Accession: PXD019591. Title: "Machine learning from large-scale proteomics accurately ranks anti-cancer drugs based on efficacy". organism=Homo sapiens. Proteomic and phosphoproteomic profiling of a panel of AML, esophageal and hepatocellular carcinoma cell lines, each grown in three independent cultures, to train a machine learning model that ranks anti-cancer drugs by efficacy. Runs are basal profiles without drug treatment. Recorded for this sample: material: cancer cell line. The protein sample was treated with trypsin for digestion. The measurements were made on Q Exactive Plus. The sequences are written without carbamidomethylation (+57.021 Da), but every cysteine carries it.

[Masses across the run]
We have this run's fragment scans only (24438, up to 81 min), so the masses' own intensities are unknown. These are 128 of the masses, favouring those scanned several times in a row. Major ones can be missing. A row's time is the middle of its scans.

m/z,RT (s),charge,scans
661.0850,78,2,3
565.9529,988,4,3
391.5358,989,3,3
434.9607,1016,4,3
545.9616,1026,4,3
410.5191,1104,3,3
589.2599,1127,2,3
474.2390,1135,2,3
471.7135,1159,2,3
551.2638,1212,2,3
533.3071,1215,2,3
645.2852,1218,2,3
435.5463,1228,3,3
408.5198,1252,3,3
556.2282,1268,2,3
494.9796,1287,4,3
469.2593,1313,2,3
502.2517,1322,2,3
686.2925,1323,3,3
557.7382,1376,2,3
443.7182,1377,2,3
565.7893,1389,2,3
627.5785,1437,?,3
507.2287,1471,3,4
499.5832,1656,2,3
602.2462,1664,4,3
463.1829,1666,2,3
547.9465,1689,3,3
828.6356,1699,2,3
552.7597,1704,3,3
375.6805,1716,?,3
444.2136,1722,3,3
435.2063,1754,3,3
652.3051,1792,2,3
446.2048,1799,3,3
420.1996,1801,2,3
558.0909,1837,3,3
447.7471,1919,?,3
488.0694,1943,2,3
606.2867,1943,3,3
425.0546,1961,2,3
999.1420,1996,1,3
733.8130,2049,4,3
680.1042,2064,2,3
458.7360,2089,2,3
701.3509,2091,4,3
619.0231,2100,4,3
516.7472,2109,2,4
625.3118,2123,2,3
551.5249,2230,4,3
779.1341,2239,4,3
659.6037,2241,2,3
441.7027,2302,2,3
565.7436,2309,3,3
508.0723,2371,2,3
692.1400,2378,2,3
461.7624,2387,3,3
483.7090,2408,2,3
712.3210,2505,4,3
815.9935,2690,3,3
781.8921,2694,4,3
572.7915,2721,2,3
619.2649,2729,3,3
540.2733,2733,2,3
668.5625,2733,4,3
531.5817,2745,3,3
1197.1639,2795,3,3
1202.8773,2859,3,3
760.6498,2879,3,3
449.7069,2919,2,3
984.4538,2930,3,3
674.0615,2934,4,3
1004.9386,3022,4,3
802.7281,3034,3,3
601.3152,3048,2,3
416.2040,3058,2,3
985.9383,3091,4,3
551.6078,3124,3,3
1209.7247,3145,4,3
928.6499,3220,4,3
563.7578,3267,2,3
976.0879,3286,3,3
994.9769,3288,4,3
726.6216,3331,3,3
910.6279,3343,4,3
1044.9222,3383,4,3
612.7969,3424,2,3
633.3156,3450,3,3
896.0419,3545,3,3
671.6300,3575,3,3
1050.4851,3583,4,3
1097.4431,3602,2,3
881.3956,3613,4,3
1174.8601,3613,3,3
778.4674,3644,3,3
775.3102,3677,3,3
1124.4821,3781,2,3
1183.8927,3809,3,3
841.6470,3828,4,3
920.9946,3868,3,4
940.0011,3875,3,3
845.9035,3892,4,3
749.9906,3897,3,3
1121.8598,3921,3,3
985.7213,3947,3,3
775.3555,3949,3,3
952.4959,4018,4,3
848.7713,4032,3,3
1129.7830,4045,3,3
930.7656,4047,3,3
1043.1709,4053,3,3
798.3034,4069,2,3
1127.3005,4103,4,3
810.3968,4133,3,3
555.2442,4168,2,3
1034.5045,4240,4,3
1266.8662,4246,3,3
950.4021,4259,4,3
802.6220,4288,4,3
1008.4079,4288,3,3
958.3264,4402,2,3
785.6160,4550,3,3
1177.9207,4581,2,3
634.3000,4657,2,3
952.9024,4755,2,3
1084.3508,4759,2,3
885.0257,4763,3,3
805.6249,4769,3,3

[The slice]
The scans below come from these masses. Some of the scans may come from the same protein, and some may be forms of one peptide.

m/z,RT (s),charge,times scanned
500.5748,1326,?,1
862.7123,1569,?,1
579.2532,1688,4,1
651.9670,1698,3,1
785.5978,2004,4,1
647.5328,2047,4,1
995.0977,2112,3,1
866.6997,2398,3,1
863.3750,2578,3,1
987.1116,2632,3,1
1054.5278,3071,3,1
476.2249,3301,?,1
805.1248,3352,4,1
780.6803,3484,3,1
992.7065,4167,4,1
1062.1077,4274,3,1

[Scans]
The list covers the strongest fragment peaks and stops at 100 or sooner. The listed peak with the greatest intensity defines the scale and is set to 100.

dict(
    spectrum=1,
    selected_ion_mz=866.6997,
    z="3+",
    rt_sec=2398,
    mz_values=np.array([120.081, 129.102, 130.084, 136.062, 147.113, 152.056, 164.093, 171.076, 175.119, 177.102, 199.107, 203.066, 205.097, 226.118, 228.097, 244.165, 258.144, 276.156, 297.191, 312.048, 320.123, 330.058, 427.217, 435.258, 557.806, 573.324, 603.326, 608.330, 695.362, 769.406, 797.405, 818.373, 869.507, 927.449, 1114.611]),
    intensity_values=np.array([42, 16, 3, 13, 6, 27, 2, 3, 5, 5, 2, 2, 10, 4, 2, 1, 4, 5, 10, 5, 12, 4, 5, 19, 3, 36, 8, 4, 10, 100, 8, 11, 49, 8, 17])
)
Ions assigned: 147.113 y1, 276.156 y2, 573.324 y5, 869.507 y8, 435.258 y8^2, 1114.611 y11, 557.806 y11^2, 608.330 y12^2, 695.362 y14^2, 797.405 y16^2, 205.097 b2, 320.123 b3, 129.102 y1-H2O, 130.084 y1-NH3, 258.144 y2-H2O, 177.102 a2, 199.107 int. TP, 203.066 int. DS, 297.191 int. PAK, 427.217 int. PTVE, 120.081 F immonium
First choice: FGDSS(+79.97)DSDNGFSSTGSTPAKPTVEK (long shot, 30%); alternatively FGDSSDS(+79.97)DNGFSSTGSTPAKPTVEK (long shot, 30%); alternatively FGDS(+79.97)SDSDNGFSSTGSTPAKPTVEK (long shot, 25%); alternatively something else (long shot, 15%)
From: m7GpppN-mRNA hydrolase (DCP2, Q8IU60)

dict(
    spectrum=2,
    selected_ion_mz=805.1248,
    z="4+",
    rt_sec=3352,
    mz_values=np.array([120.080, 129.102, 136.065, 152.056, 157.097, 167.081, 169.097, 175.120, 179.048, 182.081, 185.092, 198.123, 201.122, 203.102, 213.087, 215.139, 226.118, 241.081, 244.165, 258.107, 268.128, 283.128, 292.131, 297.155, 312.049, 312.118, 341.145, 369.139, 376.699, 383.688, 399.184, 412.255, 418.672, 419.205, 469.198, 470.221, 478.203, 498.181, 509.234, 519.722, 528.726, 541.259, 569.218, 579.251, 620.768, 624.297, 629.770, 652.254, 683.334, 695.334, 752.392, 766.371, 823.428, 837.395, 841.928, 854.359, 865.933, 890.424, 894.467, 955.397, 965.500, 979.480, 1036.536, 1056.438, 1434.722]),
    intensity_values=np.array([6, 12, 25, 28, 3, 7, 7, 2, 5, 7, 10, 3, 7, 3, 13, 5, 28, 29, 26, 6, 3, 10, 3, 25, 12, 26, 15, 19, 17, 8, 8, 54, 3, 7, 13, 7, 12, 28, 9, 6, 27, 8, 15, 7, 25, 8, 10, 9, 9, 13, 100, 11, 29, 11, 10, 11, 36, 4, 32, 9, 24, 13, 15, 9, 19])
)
Ions assigned: 244.165 y2, 412.255 y4, 752.392 y7, 376.699 y7^2, 823.428 y8, 894.467 y9, 965.500 y10, 1036.536 y11, 1434.722 y15, 865.933 y18^2, 129.102 y1-H2O, 241.081 b2-H3PO4, 312.118 b3-H3PO4, 369.139 b4-H3PO4, 498.181 b5-H3PO4, 569.218 b6-H3PO4, 169.097 int. AP, 185.092 int. DP-CO, 198.123 int. PQ-CO, 203.102 int. TT, 213.087 int. DP, 215.139 int. TL, 226.118 int. PQ, 258.107 int. EAG, 297.155 int. PQA, 341.145 int. PQD, 399.184 int. APTE, 470.221 int. PTEAA, 509.234 int. PQDPA, 541.259 int. PTEAAA, 624.297 int. PQAPTE
First choice: (+42.01)-S(+79.97)EAGEATTTTTTTLPQAPTEAAAAAPQDPAPK (very likely, 90%)
From: Y-box-binding protein 3 (YBX3, P16989)

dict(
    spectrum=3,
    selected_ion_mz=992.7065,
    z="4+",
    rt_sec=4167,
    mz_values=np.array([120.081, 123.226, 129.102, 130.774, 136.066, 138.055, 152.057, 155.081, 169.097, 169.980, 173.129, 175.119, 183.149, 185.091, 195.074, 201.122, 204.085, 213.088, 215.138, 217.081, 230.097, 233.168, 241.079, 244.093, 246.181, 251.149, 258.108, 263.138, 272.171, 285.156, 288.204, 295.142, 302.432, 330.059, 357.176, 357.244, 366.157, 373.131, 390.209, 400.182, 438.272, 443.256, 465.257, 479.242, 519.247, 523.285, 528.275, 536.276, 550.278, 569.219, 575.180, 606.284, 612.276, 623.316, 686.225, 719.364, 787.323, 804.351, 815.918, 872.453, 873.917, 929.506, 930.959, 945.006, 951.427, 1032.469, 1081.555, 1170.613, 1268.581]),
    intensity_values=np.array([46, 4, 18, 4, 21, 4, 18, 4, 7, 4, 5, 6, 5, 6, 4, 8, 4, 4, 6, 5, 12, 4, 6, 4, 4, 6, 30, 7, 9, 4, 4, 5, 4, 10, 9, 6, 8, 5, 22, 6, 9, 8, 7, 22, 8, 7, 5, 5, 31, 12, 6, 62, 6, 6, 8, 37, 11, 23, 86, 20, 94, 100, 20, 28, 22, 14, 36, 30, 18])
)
Ions assigned: 175.119 y1, 390.209 y4, 519.247 y5, 606.284 y6, 719.364 y7, 929.506 y9, 465.257 y9^2, 1268.581 y12, 873.917 y16^2, 400.182 b4, 804.351 b8, 951.427 b9, 1170.613 y12-H3PO4, 569.219 b6-NH3, 787.323 b8-NH3, 1032.469 b10-H2O, 173.129 int. LS-CO, 201.122 int. LS, 217.081 int. TD, 244.093 int. DQ, 251.149 int. HL, 258.108 int. QE, 295.142 int. FF, 357.176 int. VQE, 366.157 int. PMH, 479.242 int. IPMH, 550.278 int. PMHLA, 120.081 F immonium
First choice: LGDNGEAFFVQETDNDQEVIPMHLATS(+79.97)PILSEGASR (likely, 70%); alternatively LGDNGEAFFVQETDNDQEVIPMHLAT(+79.97)SPILSEGASR (long shot, 20%)
From: Phosphatidate phosphatase LPIN1 (LPIN1, Q14693)

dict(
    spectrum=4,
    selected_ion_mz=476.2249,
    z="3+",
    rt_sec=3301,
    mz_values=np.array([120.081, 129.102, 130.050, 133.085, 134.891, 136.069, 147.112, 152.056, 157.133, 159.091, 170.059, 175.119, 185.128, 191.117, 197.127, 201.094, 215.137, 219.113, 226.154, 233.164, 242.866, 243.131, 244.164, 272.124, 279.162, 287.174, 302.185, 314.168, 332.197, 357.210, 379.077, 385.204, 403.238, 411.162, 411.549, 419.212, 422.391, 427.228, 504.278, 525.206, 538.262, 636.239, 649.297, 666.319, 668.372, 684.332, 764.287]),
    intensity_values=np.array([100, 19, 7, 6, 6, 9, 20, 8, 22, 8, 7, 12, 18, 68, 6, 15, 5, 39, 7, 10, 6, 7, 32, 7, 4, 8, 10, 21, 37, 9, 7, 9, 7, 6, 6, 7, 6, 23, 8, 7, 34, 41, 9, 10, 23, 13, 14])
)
Ions assigned: 147.112 y1, 244.164 y2, 411.162 y3, 525.206 y4, 219.113 b2, 332.197 b3, 403.238 b4, 129.102 y1-H2O, 226.154 y2-H2O, 427.228 y4-H3PO4, 636.239 y5-NH3, 684.332 y6-H3PO4, 764.287 y6-H2O, 191.117 a2, 157.133 int. LA-CO, 185.128 int. LA, 215.137 int. EL-CO, 243.131 int. EL, 314.168 int. LAE, 120.081 F immonium
First choice: AFLAELEQNS(+79.97)PK (near certain, 99%)
From: Microtubule-actin cross-linking factor 1, isoforms 1/2/3/4/5 (MACF1, Q9UPN3)

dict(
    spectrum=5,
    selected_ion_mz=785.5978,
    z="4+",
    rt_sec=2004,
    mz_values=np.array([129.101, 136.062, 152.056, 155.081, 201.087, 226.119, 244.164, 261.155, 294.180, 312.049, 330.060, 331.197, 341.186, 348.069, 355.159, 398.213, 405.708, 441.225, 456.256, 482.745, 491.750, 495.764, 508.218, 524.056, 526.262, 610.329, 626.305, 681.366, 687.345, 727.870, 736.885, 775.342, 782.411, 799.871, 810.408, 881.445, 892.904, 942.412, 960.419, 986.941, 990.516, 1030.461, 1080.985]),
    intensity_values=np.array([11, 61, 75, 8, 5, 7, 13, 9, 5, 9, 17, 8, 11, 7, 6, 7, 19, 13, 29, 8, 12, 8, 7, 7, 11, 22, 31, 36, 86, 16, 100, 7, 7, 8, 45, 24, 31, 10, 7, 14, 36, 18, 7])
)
Ions assigned: 261.155 y2, 398.213 y3, 626.305 y5, 990.516 y9, 495.764 y9^2, 456.256 b4, 610.329 b6, 681.366 b7, 341.186 b7^2, 810.408 b8, 405.708 b8^2, 881.445 b9, 441.225 b9^2, 491.750 b10^2, 960.419 b28^3, 129.101 y1-H2O, 799.871 y15-H3PO4^2, 892.904 y17-H3PO4^2, 986.941 y19-H3PO4^2, 1030.461 y20-H3PO4^2, 1080.985 y21-H3PO4^2, 482.745 b10-H2O^2, 526.262 b11-H2O^2, 782.411 a8, 155.081 int. PG, 201.087 int. AE, 226.119 int. PGA, 355.159 int. AEPG
First choice: RVAEPGAEATSSTGEES(+79.97)GSEHPPAVPMHNK (toss-up, 45%); alternatively RVAEPGAEATSSTGEESGS(+79.97)EHPPAVPMHNK (toss-up, 40%); alternatively something else (long shot, 15%)
From: Ribosomal RNA processing protein 1 homolog B (RRP1B, Q14684)

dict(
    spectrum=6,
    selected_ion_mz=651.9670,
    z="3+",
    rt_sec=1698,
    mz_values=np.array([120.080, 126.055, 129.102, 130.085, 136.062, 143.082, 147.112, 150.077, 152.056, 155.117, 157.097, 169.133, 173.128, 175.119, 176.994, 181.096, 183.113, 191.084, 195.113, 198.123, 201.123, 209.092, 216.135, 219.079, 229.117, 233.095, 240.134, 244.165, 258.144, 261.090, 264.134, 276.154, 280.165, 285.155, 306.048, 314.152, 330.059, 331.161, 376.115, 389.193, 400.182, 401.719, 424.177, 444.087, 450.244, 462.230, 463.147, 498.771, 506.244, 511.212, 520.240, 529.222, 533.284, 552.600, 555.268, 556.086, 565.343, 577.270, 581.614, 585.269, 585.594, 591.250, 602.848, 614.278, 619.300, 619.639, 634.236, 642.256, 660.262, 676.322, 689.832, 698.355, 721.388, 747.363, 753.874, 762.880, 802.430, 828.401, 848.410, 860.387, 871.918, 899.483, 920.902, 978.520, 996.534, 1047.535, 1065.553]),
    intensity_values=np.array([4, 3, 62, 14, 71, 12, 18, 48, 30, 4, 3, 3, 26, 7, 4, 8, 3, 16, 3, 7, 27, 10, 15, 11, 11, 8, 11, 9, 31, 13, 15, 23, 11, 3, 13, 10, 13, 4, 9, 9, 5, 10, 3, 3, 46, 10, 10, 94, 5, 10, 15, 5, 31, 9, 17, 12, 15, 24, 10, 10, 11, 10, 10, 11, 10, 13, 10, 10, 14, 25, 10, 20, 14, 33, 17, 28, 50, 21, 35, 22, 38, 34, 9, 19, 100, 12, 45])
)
Ions assigned: 147.112 y1, 276.154 y2, 506.244 y4, 802.430 y7, 401.719 y7^2, 899.483 y8, 450.244 y8^2, 996.534 y9, 498.771 y9^2, 689.832 y12^2, 920.902 y16^2, 201.123 b2, 129.102 y1-H2O, 130.085 y1-NH3, 258.144 y2-H2O, 978.520 y9-H2O, 1065.553 y10-H3PO4, 533.284 y10-H3PO4^2, 698.355 y13-H3PO4^2, 762.880 y14-H3PO4^2, 828.401 y15-H3PO4^2, 871.918 y16-H3PO4^2, 183.113 b2-H2O, 314.152 b3-H2O, 860.387 b8-H3PO4, 173.128 a2, 191.084 int. SM-CO, 195.113 int. PP, 198.123 int. SK-H2O, 216.135 int. SK, 219.079 int. SM, 233.095 int. ME-CO, 261.090 int. ME, 331.161 int. DSK, 376.115 int. MED, 463.147 int. SMED
First choice: LSMEDSKS(+79.97)PPPKATEEK (near certain, 98%)
From: Regulation of nuclear pre-mRNA domain-containing protein 1B (RPRD1B, Q9NQG5)

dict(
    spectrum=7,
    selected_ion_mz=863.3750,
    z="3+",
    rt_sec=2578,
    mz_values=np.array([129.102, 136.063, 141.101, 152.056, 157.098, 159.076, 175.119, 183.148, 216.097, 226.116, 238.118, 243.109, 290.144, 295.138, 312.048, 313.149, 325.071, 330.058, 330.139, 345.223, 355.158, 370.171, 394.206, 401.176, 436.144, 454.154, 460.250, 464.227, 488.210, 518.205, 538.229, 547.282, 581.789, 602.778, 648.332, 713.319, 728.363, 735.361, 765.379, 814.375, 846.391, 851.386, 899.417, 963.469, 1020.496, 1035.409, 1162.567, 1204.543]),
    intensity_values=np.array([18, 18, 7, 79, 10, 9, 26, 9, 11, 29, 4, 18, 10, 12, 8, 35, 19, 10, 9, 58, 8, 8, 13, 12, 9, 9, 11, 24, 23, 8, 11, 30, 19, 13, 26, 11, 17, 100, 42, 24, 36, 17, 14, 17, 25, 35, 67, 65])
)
Ions assigned: 175.119 y1, 345.223 y3, 460.250 y4, 547.282 y5, 648.332 y6, 735.361 y7, 963.469 y9, 1020.496 y10, 159.076 b2, 401.176 b4, 488.210 b5, 713.319 b7, 899.417 b9, 846.391 y8-H2O, 1204.543 y12-H3PO4, 602.778 y12-H3PO4^2, 129.102 int. VG-CO, 157.098 int. VG, 216.097 int. QS, 226.116 int. PQ, 243.109 int. NQ, 295.138 int. QSP-H2O, 313.149 int. QSP, 330.139 int. NQS
First choice: SANQSPQSVGSSGVDS(+79.97)GVESTSDGLR (near certain, 98%)
From: Phosphatidate phosphatase LPIN1 (LPIN1, Q14693)

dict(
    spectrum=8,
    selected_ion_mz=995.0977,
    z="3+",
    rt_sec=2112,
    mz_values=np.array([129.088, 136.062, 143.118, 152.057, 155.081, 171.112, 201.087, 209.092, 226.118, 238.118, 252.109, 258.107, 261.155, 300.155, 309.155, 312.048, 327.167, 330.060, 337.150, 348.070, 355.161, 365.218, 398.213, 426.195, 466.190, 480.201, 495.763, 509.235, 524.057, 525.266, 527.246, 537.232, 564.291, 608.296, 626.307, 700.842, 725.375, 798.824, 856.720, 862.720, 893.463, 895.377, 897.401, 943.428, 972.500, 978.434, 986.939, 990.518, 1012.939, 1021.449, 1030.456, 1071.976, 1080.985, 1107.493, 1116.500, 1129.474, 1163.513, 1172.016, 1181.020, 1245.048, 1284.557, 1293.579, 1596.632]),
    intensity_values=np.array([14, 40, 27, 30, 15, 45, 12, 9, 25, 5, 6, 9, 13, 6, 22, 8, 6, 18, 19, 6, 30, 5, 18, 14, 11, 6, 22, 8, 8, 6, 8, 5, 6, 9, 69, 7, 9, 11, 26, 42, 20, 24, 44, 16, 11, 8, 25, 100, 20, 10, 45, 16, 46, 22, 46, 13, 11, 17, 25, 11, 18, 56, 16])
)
Ions assigned: 261.155 y2, 398.213 y3, 626.307 y5, 725.375 y6, 893.463 y8, 990.518 y9, 495.763 y9^2, 564.291 y10^2, 700.842 y13^2, 895.377 y26^3, 171.112 b2, 300.155 b3, 525.266 b6, 943.428 y18-H3PO4^2, 986.939 y19-H3PO4^2, 1030.456 y20-H3PO4^2, 1116.500 y22-H3PO4^2, 1181.020 y23-H3PO4^2, 1245.048 y25-H3PO4^2, 1293.579 y26-H3PO4^2, 143.118 a2, 155.081 int. PG, 201.087 int. AE, 226.118 int. PGA, 252.109 int. HN, 258.107 int. GAE, 355.161 int. AEPG, 365.218 int. PPAV, 426.195 int. PGAEA, 480.201 int. PMHN, 527.246 int. PGAEAT
First choice: VAEPGAEATSSTGEES(+79.97)GSEHPPAVPMHNK (toss-up, 50%); alternatively VAEPGAEATSST(+79.97)GEESGSEHPPAVPMHNK (long shot, 25%); alternatively VAEPGAEATSSTGEESGS(+79.97)EHPPAVPMHNK (long shot, 15%); alternatively VAEPGAEATSS(+79.97)TGEESGSEHPPAVPMHNK (long shot, 5%)
From: Ribosomal RNA processing protein 1 homolog B (RRP1B, Q14684)

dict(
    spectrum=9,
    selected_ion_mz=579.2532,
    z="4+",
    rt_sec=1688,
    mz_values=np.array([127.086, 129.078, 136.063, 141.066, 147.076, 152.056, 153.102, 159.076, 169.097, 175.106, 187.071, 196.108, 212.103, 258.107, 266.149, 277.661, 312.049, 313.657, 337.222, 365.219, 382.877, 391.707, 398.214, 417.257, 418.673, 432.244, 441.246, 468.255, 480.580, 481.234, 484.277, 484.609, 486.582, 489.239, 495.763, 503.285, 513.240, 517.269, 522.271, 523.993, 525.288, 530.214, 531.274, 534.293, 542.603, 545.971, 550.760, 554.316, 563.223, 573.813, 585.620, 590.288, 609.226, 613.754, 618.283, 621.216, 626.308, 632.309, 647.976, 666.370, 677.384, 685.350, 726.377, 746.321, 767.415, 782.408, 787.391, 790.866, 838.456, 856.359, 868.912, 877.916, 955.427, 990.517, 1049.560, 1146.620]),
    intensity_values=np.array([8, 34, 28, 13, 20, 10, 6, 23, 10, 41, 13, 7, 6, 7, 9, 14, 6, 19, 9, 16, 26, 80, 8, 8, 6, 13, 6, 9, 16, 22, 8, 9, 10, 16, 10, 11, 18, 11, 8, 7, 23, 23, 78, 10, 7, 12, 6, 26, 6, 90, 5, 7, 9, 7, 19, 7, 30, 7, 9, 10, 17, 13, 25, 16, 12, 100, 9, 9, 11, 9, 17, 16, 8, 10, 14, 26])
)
Ions assigned: 417.257 y3, 554.316 y4, 277.661 y4^2, 685.350 y5, 782.408 y6, 391.707 y6^2, 441.246 y7^2, 1049.560 y9, 525.288 y9^2, 1146.620 y10, 573.813 y10^2, 382.877 y10^3, 618.283 y16^3, 877.916 y16-H3PO4^2, 258.107 b3-H2O, 147.076 a2, 266.149 int. PPA, 365.219 int. PPAV
First choice: SSTGEES(+79.97)GSEHPPAVPMHNKR (long shot, 35%); alternatively SSTGEESGS(+79.97)EHPPAVPMHNKR (long shot, 25%); alternatively SS(+79.97)TGEESGSEHPPAVPMHNKR (long shot, 10%); alternatively S(+79.97)STGEESGSEHPPAVPMHNKR (long shot, 10%); alternatively something else (long shot, 20%)
From: Ribosomal RNA processing protein 1 homolog B (RRP1B, Q14684)

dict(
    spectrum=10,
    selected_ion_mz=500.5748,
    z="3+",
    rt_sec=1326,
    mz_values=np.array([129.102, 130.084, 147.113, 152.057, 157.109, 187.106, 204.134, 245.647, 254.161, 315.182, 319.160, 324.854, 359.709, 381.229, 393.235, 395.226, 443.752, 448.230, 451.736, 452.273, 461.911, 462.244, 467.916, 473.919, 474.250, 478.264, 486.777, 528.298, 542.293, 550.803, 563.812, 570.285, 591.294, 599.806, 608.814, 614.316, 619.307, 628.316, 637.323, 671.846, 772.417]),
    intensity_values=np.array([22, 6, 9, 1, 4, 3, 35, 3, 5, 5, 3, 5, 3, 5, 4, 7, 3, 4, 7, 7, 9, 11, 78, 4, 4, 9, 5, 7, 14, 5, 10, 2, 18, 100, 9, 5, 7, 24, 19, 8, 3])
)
Ions assigned: 147.113 y1, 204.134 y2, 319.160 y3, 254.161 b2, 359.709 b6^2, 395.226 b7^2, 443.752 b8^2, 129.102 y1-H2O, 130.084 y1-NH3, 187.106 y2-NH3, 393.235 b3-NH3, 245.647 b4-NH3^2, 772.417 b7-NH3, 478.264 b9-H3PO4^2, 542.293 b10-H3PO4^2, 599.806 b11-H3PO4^2, 628.316 b12-H3PO4^2, 467.916 p-H3PO4^3
First choice: RPRPPNAPS(+79.97)QDGK (near certain, 99%)
From: Y-box-binding protein 3 (YBX3, P16989)

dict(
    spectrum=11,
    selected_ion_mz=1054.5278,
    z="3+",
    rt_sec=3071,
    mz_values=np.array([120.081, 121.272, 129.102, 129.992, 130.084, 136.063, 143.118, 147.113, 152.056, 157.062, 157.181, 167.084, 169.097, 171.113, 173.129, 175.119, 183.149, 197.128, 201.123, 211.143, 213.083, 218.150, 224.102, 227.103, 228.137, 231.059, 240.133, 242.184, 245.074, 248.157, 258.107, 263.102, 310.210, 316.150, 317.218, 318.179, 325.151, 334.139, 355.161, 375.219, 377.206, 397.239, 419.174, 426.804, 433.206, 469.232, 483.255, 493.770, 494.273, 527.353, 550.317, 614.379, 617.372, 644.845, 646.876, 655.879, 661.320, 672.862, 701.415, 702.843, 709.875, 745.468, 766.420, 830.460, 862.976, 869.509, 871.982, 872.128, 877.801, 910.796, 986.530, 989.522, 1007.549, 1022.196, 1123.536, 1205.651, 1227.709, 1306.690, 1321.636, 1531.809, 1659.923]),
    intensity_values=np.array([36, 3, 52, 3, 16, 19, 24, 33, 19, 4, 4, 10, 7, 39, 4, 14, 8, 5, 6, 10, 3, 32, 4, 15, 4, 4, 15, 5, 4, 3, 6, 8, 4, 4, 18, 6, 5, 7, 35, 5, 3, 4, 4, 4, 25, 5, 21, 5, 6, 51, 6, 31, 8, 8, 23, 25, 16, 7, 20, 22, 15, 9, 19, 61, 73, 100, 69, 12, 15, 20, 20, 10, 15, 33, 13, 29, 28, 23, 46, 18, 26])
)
Ions assigned: 147.113 y1, 218.150 y2, 317.218 y3, 527.353 y5, 614.379 y6, 701.415 y7, 869.509 y9, 1123.536 y11, 1321.636 y13, 661.320 y13^2, 171.113 b2, 318.179 b3, 433.206 b4, 709.875 b13^2, 1531.809 b14, 766.420 b14^2, 1659.923 b15, 830.460 b15^2, 129.102 y1-H2O, 130.084 y1-NH3, 201.123 y2-NH3, 702.843 y14-H3PO4^2, 871.982 b16-H3PO4^2, 143.118 a2, 169.097 int. PA, 183.149 int. PL-CO, 211.143 int. PL, 227.103 int. PE, 242.184 int. LK, 258.107 int. EQ, 263.102 int. FD, 310.210 int. PLV, 334.139 int. AFD, 355.161 int. PEQ, 483.255 int. PEQK, 617.372 int. PLHGVL, 120.081 F immonium
First choice: VAFDPEQKPLHGVLKT(+79.97)PTSS(+79.97)PASSPLVAK (likely, 80%); alternatively VAFDPEQKPLHGVLKT(+79.97)PTS(+79.97)SPASSPLVAK (long shot, 15%)
From: Ribosomal RNA processing protein 1 homolog B (RRP1B, Q14684)

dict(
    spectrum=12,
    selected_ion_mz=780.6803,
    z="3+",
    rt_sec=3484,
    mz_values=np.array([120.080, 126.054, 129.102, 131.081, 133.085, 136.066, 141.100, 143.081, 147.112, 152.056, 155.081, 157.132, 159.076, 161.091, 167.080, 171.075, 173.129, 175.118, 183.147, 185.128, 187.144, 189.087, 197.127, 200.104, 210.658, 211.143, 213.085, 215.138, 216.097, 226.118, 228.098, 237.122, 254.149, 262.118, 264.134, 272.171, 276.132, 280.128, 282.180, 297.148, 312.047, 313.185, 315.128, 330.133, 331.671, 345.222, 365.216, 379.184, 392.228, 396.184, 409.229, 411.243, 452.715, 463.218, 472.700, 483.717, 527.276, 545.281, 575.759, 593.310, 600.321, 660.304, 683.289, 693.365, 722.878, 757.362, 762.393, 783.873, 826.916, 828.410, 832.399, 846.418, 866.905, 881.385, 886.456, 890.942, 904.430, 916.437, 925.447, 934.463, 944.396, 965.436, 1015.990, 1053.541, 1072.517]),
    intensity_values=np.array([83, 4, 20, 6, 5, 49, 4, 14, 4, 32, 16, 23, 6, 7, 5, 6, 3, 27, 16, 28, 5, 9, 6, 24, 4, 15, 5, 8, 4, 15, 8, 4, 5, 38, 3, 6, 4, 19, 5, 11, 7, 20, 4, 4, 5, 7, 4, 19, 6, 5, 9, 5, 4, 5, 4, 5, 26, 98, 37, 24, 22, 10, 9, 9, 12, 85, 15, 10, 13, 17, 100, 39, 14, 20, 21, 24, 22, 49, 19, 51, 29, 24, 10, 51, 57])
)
Ions assigned: 175.118 y1, 545.281 y4, 660.304 y5, 757.362 y6, 379.184 y6^2, 904.430 y7, 452.715 y7^2, 1072.517 y9, 881.385 y15^2, 185.128 b2, 313.185 b3, 683.289 b12^2, 527.276 y4-H2O, 783.873 y14-H3PO4^2, 832.399 y15-H3PO4^2, 965.436 y17-H3PO4^2, 157.132 a2, 155.081 int. PG, 200.104 int. AQ, 213.085 int. PD, 120.080 F immonium
First choice: IAQVS(+79.97)PGPRDS(+79.97)PAFPDSPWR (near certain, 99%)
From: Inner centromere protein (INCENP, Q9NQS7)

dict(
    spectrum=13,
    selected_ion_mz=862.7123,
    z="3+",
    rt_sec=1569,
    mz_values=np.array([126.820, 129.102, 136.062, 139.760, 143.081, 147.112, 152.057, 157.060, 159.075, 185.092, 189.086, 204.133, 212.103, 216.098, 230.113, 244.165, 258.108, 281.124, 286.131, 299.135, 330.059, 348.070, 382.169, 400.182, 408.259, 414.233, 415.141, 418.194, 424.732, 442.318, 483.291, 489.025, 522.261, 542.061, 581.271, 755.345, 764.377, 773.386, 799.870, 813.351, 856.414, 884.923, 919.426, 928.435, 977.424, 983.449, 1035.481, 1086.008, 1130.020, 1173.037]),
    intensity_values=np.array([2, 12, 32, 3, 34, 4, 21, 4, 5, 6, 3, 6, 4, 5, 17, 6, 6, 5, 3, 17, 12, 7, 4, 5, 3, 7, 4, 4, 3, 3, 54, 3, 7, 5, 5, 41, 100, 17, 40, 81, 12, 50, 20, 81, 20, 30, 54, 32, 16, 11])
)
Ions assigned: 147.112 y1, 204.133 y2, 581.271 y5, 977.424 y18^2, 143.081 b2, 230.113 b3, 418.194 b5, 129.102 y1-H2O, 483.291 y5-H3PO4, 799.870 y15-H3PO4^2, 856.414 y16-H3PO4^2, 884.923 y17-H3PO4^2, 928.435 y18-H3PO4^2, 1130.020 y22-H3PO4^2, 212.103 b3-H2O, 299.135 b4-H2O, 400.182 b5-H2O
First choice: AASSTSQSGLSNSSHNCSNKPS(+79.97)IGK (very likely, 90%)
From: Hyccin (HYCC1, Q9BYI3)

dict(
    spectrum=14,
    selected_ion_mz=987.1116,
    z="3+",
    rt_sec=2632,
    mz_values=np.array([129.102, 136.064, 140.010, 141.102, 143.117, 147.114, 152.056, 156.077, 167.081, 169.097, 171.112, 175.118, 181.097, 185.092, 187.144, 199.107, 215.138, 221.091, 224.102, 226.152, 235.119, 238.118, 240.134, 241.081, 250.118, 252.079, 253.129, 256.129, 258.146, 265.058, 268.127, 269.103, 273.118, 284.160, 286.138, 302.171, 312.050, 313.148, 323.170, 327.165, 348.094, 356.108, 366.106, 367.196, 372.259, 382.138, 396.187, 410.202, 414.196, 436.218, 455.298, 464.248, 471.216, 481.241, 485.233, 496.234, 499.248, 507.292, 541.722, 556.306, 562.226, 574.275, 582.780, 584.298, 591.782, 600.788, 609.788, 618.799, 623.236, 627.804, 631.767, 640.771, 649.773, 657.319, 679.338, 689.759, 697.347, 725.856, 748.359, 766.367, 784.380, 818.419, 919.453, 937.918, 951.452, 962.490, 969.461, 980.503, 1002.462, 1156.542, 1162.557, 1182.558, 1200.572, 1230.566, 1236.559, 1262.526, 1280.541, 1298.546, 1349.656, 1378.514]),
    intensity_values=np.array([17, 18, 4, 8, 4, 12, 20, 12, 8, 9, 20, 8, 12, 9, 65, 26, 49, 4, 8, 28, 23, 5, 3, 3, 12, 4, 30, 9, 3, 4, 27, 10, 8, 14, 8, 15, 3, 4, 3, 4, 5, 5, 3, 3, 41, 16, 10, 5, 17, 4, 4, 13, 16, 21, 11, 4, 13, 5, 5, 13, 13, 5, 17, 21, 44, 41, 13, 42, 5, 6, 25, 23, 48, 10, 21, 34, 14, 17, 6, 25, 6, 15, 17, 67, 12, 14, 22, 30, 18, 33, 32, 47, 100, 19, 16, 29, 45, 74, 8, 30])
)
Ions assigned: 147.114 y1, 372.259 y3, 818.419 y7, 1298.546 y11, 649.773 y11^2, 215.138 b2, 382.138 b3, 129.102 y1-H2O, 455.298 y4-H2O, 1002.462 y9-H3PO4, 541.722 y9-H2O^2, 1200.572 y11-H3PO4, 1280.541 y11-H2O, 600.788 y11-H3PO4^2, 640.771 y11-H2O^2, 284.160 b3-H3PO4, 562.226 b5-H2O, 980.503 b11-H3PO4, 187.144 a2, 238.118 int. PAS-H2O, 256.129 int. PAS, 268.127 int. PTS-H2O, 273.118 int. SQG, 286.138 int. PTS, 327.165 int. PASA, 348.094 int. S(+79.97)PT-H2O, 366.106 int. S(+79.97)PT, 367.196 int. PTPA, 414.196 int. PTSQ, 471.216 int. PTSQG, 499.248 int. PASATA, 584.298 int. PTSQGI
First choice: TLS(+79.97)PTPASATAPTSQGIPTS(+79.97)DEESTPKK (long shot, 25%); alternatively TLS(+79.97)PTPASATAPTSQGIPTSDEEST(+79.97)PKK (long shot, 20%); alternatively TLSPT(+79.97)PASATAPTSQGIPTS(+79.97)DEESTPKK (long shot, 10%); alternatively TLSPT(+79.97)PASATAPTSQGIPTSDEEST(+79.97)PKK (long shot, 10%); alternatively something else (long shot, 35%)
From: Inner centromere protein (INCENP, Q9NQS7), if the peptide is right

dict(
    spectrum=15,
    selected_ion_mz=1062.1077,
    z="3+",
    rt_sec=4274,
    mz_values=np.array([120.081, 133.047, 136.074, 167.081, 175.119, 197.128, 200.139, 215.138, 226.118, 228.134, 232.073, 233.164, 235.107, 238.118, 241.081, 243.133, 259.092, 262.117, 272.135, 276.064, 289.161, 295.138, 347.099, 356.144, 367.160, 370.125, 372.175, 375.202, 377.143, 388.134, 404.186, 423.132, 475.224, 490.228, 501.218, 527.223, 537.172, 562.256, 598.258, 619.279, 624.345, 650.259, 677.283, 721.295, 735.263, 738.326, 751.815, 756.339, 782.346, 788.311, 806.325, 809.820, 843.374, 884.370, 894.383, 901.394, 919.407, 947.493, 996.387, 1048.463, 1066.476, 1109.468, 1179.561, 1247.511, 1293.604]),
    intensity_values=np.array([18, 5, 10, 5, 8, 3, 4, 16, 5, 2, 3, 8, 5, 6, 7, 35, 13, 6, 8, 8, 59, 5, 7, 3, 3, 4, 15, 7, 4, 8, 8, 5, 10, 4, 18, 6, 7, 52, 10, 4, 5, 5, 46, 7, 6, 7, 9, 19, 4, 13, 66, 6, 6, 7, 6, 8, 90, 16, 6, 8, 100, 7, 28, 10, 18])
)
Ions assigned: 175.119 y1, 289.161 y2, 404.186 y3, 475.224 y4, 238.118 y4^2, 562.256 y5, 677.283 y6, 806.325 y7, 919.407 y8, 1066.476 y9, 1179.561 y10, 1293.604 y11, 243.133 b2, 372.175 b3, 501.218 b4, 756.339 b7, 843.374 b8, 272.135 y2-NH3, 788.311 y7-H2O, 901.394 y8-H2O, 1048.463 y9-H2O, 738.326 b7-H2O, 215.138 a2, 200.139 int. NL-CO, 226.118 int. PQ, 228.134 int. NL, 232.073 int. AC, 235.107 int. YA, 241.081 int. EE-H2O, 259.092 int. EE, 262.117 int. FN, 276.064 int. CD, 347.099 int. ACD, 356.144 int. EEP, 370.125 int. EEE-H2O, 375.202 int. FNL, 377.143 int. DFN, 388.134 int. EEE, 423.132 int. CDF, 490.228 int. DFNL, 537.172 int. CDFN, 120.081 F immonium, 136.074 Y immonium
First choice: LEEEPSASS(+79.97)PQYACDFNLFLEDSADNR (likely, 80%); alternatively LEEEPSASSPQY(+79.97)ACDFNLFLEDSADNR (long shot, 15%)
From: DNA excision repair protein ERCC-6-like (ERCC6L, Q2NKX8)

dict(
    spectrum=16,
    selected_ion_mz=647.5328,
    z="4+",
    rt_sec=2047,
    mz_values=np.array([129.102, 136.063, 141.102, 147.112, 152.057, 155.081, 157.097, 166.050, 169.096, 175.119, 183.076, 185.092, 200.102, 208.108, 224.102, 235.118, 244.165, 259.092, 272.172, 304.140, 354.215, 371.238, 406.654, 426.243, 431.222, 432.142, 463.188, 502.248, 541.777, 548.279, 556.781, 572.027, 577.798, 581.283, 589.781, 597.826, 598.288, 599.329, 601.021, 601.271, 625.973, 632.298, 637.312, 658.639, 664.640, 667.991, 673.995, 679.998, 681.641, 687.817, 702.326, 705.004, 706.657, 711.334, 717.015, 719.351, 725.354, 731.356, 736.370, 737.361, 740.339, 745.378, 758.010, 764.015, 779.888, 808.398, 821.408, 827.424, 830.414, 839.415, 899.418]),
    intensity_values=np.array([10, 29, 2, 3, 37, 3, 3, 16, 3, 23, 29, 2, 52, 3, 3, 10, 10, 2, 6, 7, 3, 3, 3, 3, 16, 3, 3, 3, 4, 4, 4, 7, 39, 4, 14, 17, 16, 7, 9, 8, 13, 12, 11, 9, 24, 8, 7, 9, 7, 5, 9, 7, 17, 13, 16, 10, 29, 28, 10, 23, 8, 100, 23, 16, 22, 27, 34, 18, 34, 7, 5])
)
Ions assigned: 175.119 y1, 371.238 y3, 599.329 y5, 827.424 y7, 577.798 y11^2, 431.222 y12^3, 745.378 y14^2, 664.640 y18^3, 200.102 b2, 354.215 y3-NH3, 736.370 y14-H2O^2, 779.888 y15-H3PO4^2, 830.414 y16-H3PO4^2, 183.076 b2-NH3, 406.654 b8-H2O^2, 235.118 int. PH
First choice: AQATGS(+79.97)PHTS(+79.97)PTHGGGRPMPMPVR (likely, 75%); alternatively AQAT(+79.97)GSPHTS(+79.97)PTHGGGRPMPMPVR (long shot, 15%)
From: Dystrobrevin beta (DTNB, O60941)

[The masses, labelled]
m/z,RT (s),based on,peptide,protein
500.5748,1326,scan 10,RPRPPNAPS(+79.97)QDGK,YBX3
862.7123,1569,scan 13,AASSTSQSGLSNSSHNCSNKPS(+79.97)IGK,HYCC1
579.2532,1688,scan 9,SSTGEES(+79.97)GSEHPPAVPMHNKR (site uncertain),RRP1B
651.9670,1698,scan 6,LSMEDSKS(+79.97)PPPKATEEK,RPRD1B
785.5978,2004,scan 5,RVAEPGAEATSSTGEES(+79.97)GSEHPPAVPMHNK (site uncertain),RRP1B
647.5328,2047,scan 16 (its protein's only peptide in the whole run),AQATGS(+79.97)PHTS(+79.97)PTHGGGRPMPMPVR (site uncertain),DTNB (rests on one peptide)
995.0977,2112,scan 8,VAEPGAEATSSTGEES(+79.97)GSEHPPAVPMHNK (site uncertain),RRP1B
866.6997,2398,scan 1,FGDSS(+79.97)DSDNGFSSTGSTPAKPTVEK (site uncertain),DCP2
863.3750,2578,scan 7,SANQSPQSVGSSGVDS(+79.97)GVESTSDGLR,LPIN1
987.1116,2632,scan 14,TLS(+79.97)PTPASATAPTSQGIPTS(+79.97)DEESTPKK (only a guess),"INCENP, if the peptide is right"
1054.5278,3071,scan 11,VAFDPEQKPLHGVLKT(+79.97)PTSS(+79.97)PASSPLVAK (site uncertain),RRP1B
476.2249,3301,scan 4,AFLAELEQNS(+79.97)PK,MACF1
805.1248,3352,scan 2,(+42.01)-S(+79.97)EAGEATTTTTTTLPQAPTEAAAAAPQDPAPK,YBX3
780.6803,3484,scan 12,IAQVS(+79.97)PGPRDS(+79.97)PAFPDSPWR,INCENP
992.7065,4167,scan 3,LGDNGEAFFVQETDNDQEVIPMHLATS(+79.97)PILSEGASR (site uncertain),LPIN1
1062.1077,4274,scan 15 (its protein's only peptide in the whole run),LEEEPSASS(+79.97)PQYACDFNLFLEDSADNR (site uncertain),ERCC6L (rests on one peptide)

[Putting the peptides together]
- Scans 2 and 10: 2 peptides of Y-box-binding protein 3 (YBX3, P16989). These scans cover residues 2-33 and 338-350 of its 372 residues.
- Scans 3 and 7: 2 peptides of Phosphatidate phosphatase LPIN1 (LPIN1, Q14693). These scans cover residues 80-115 and 434-459 of its 890 residues.
- Scans 5, 8, 9 and 11: 4 peptides of Ribosomal RNA processing protein 1 homolog B (RRP1B, Q14684). These scans cover residues 442-472 and 713-741 of its 758 residues.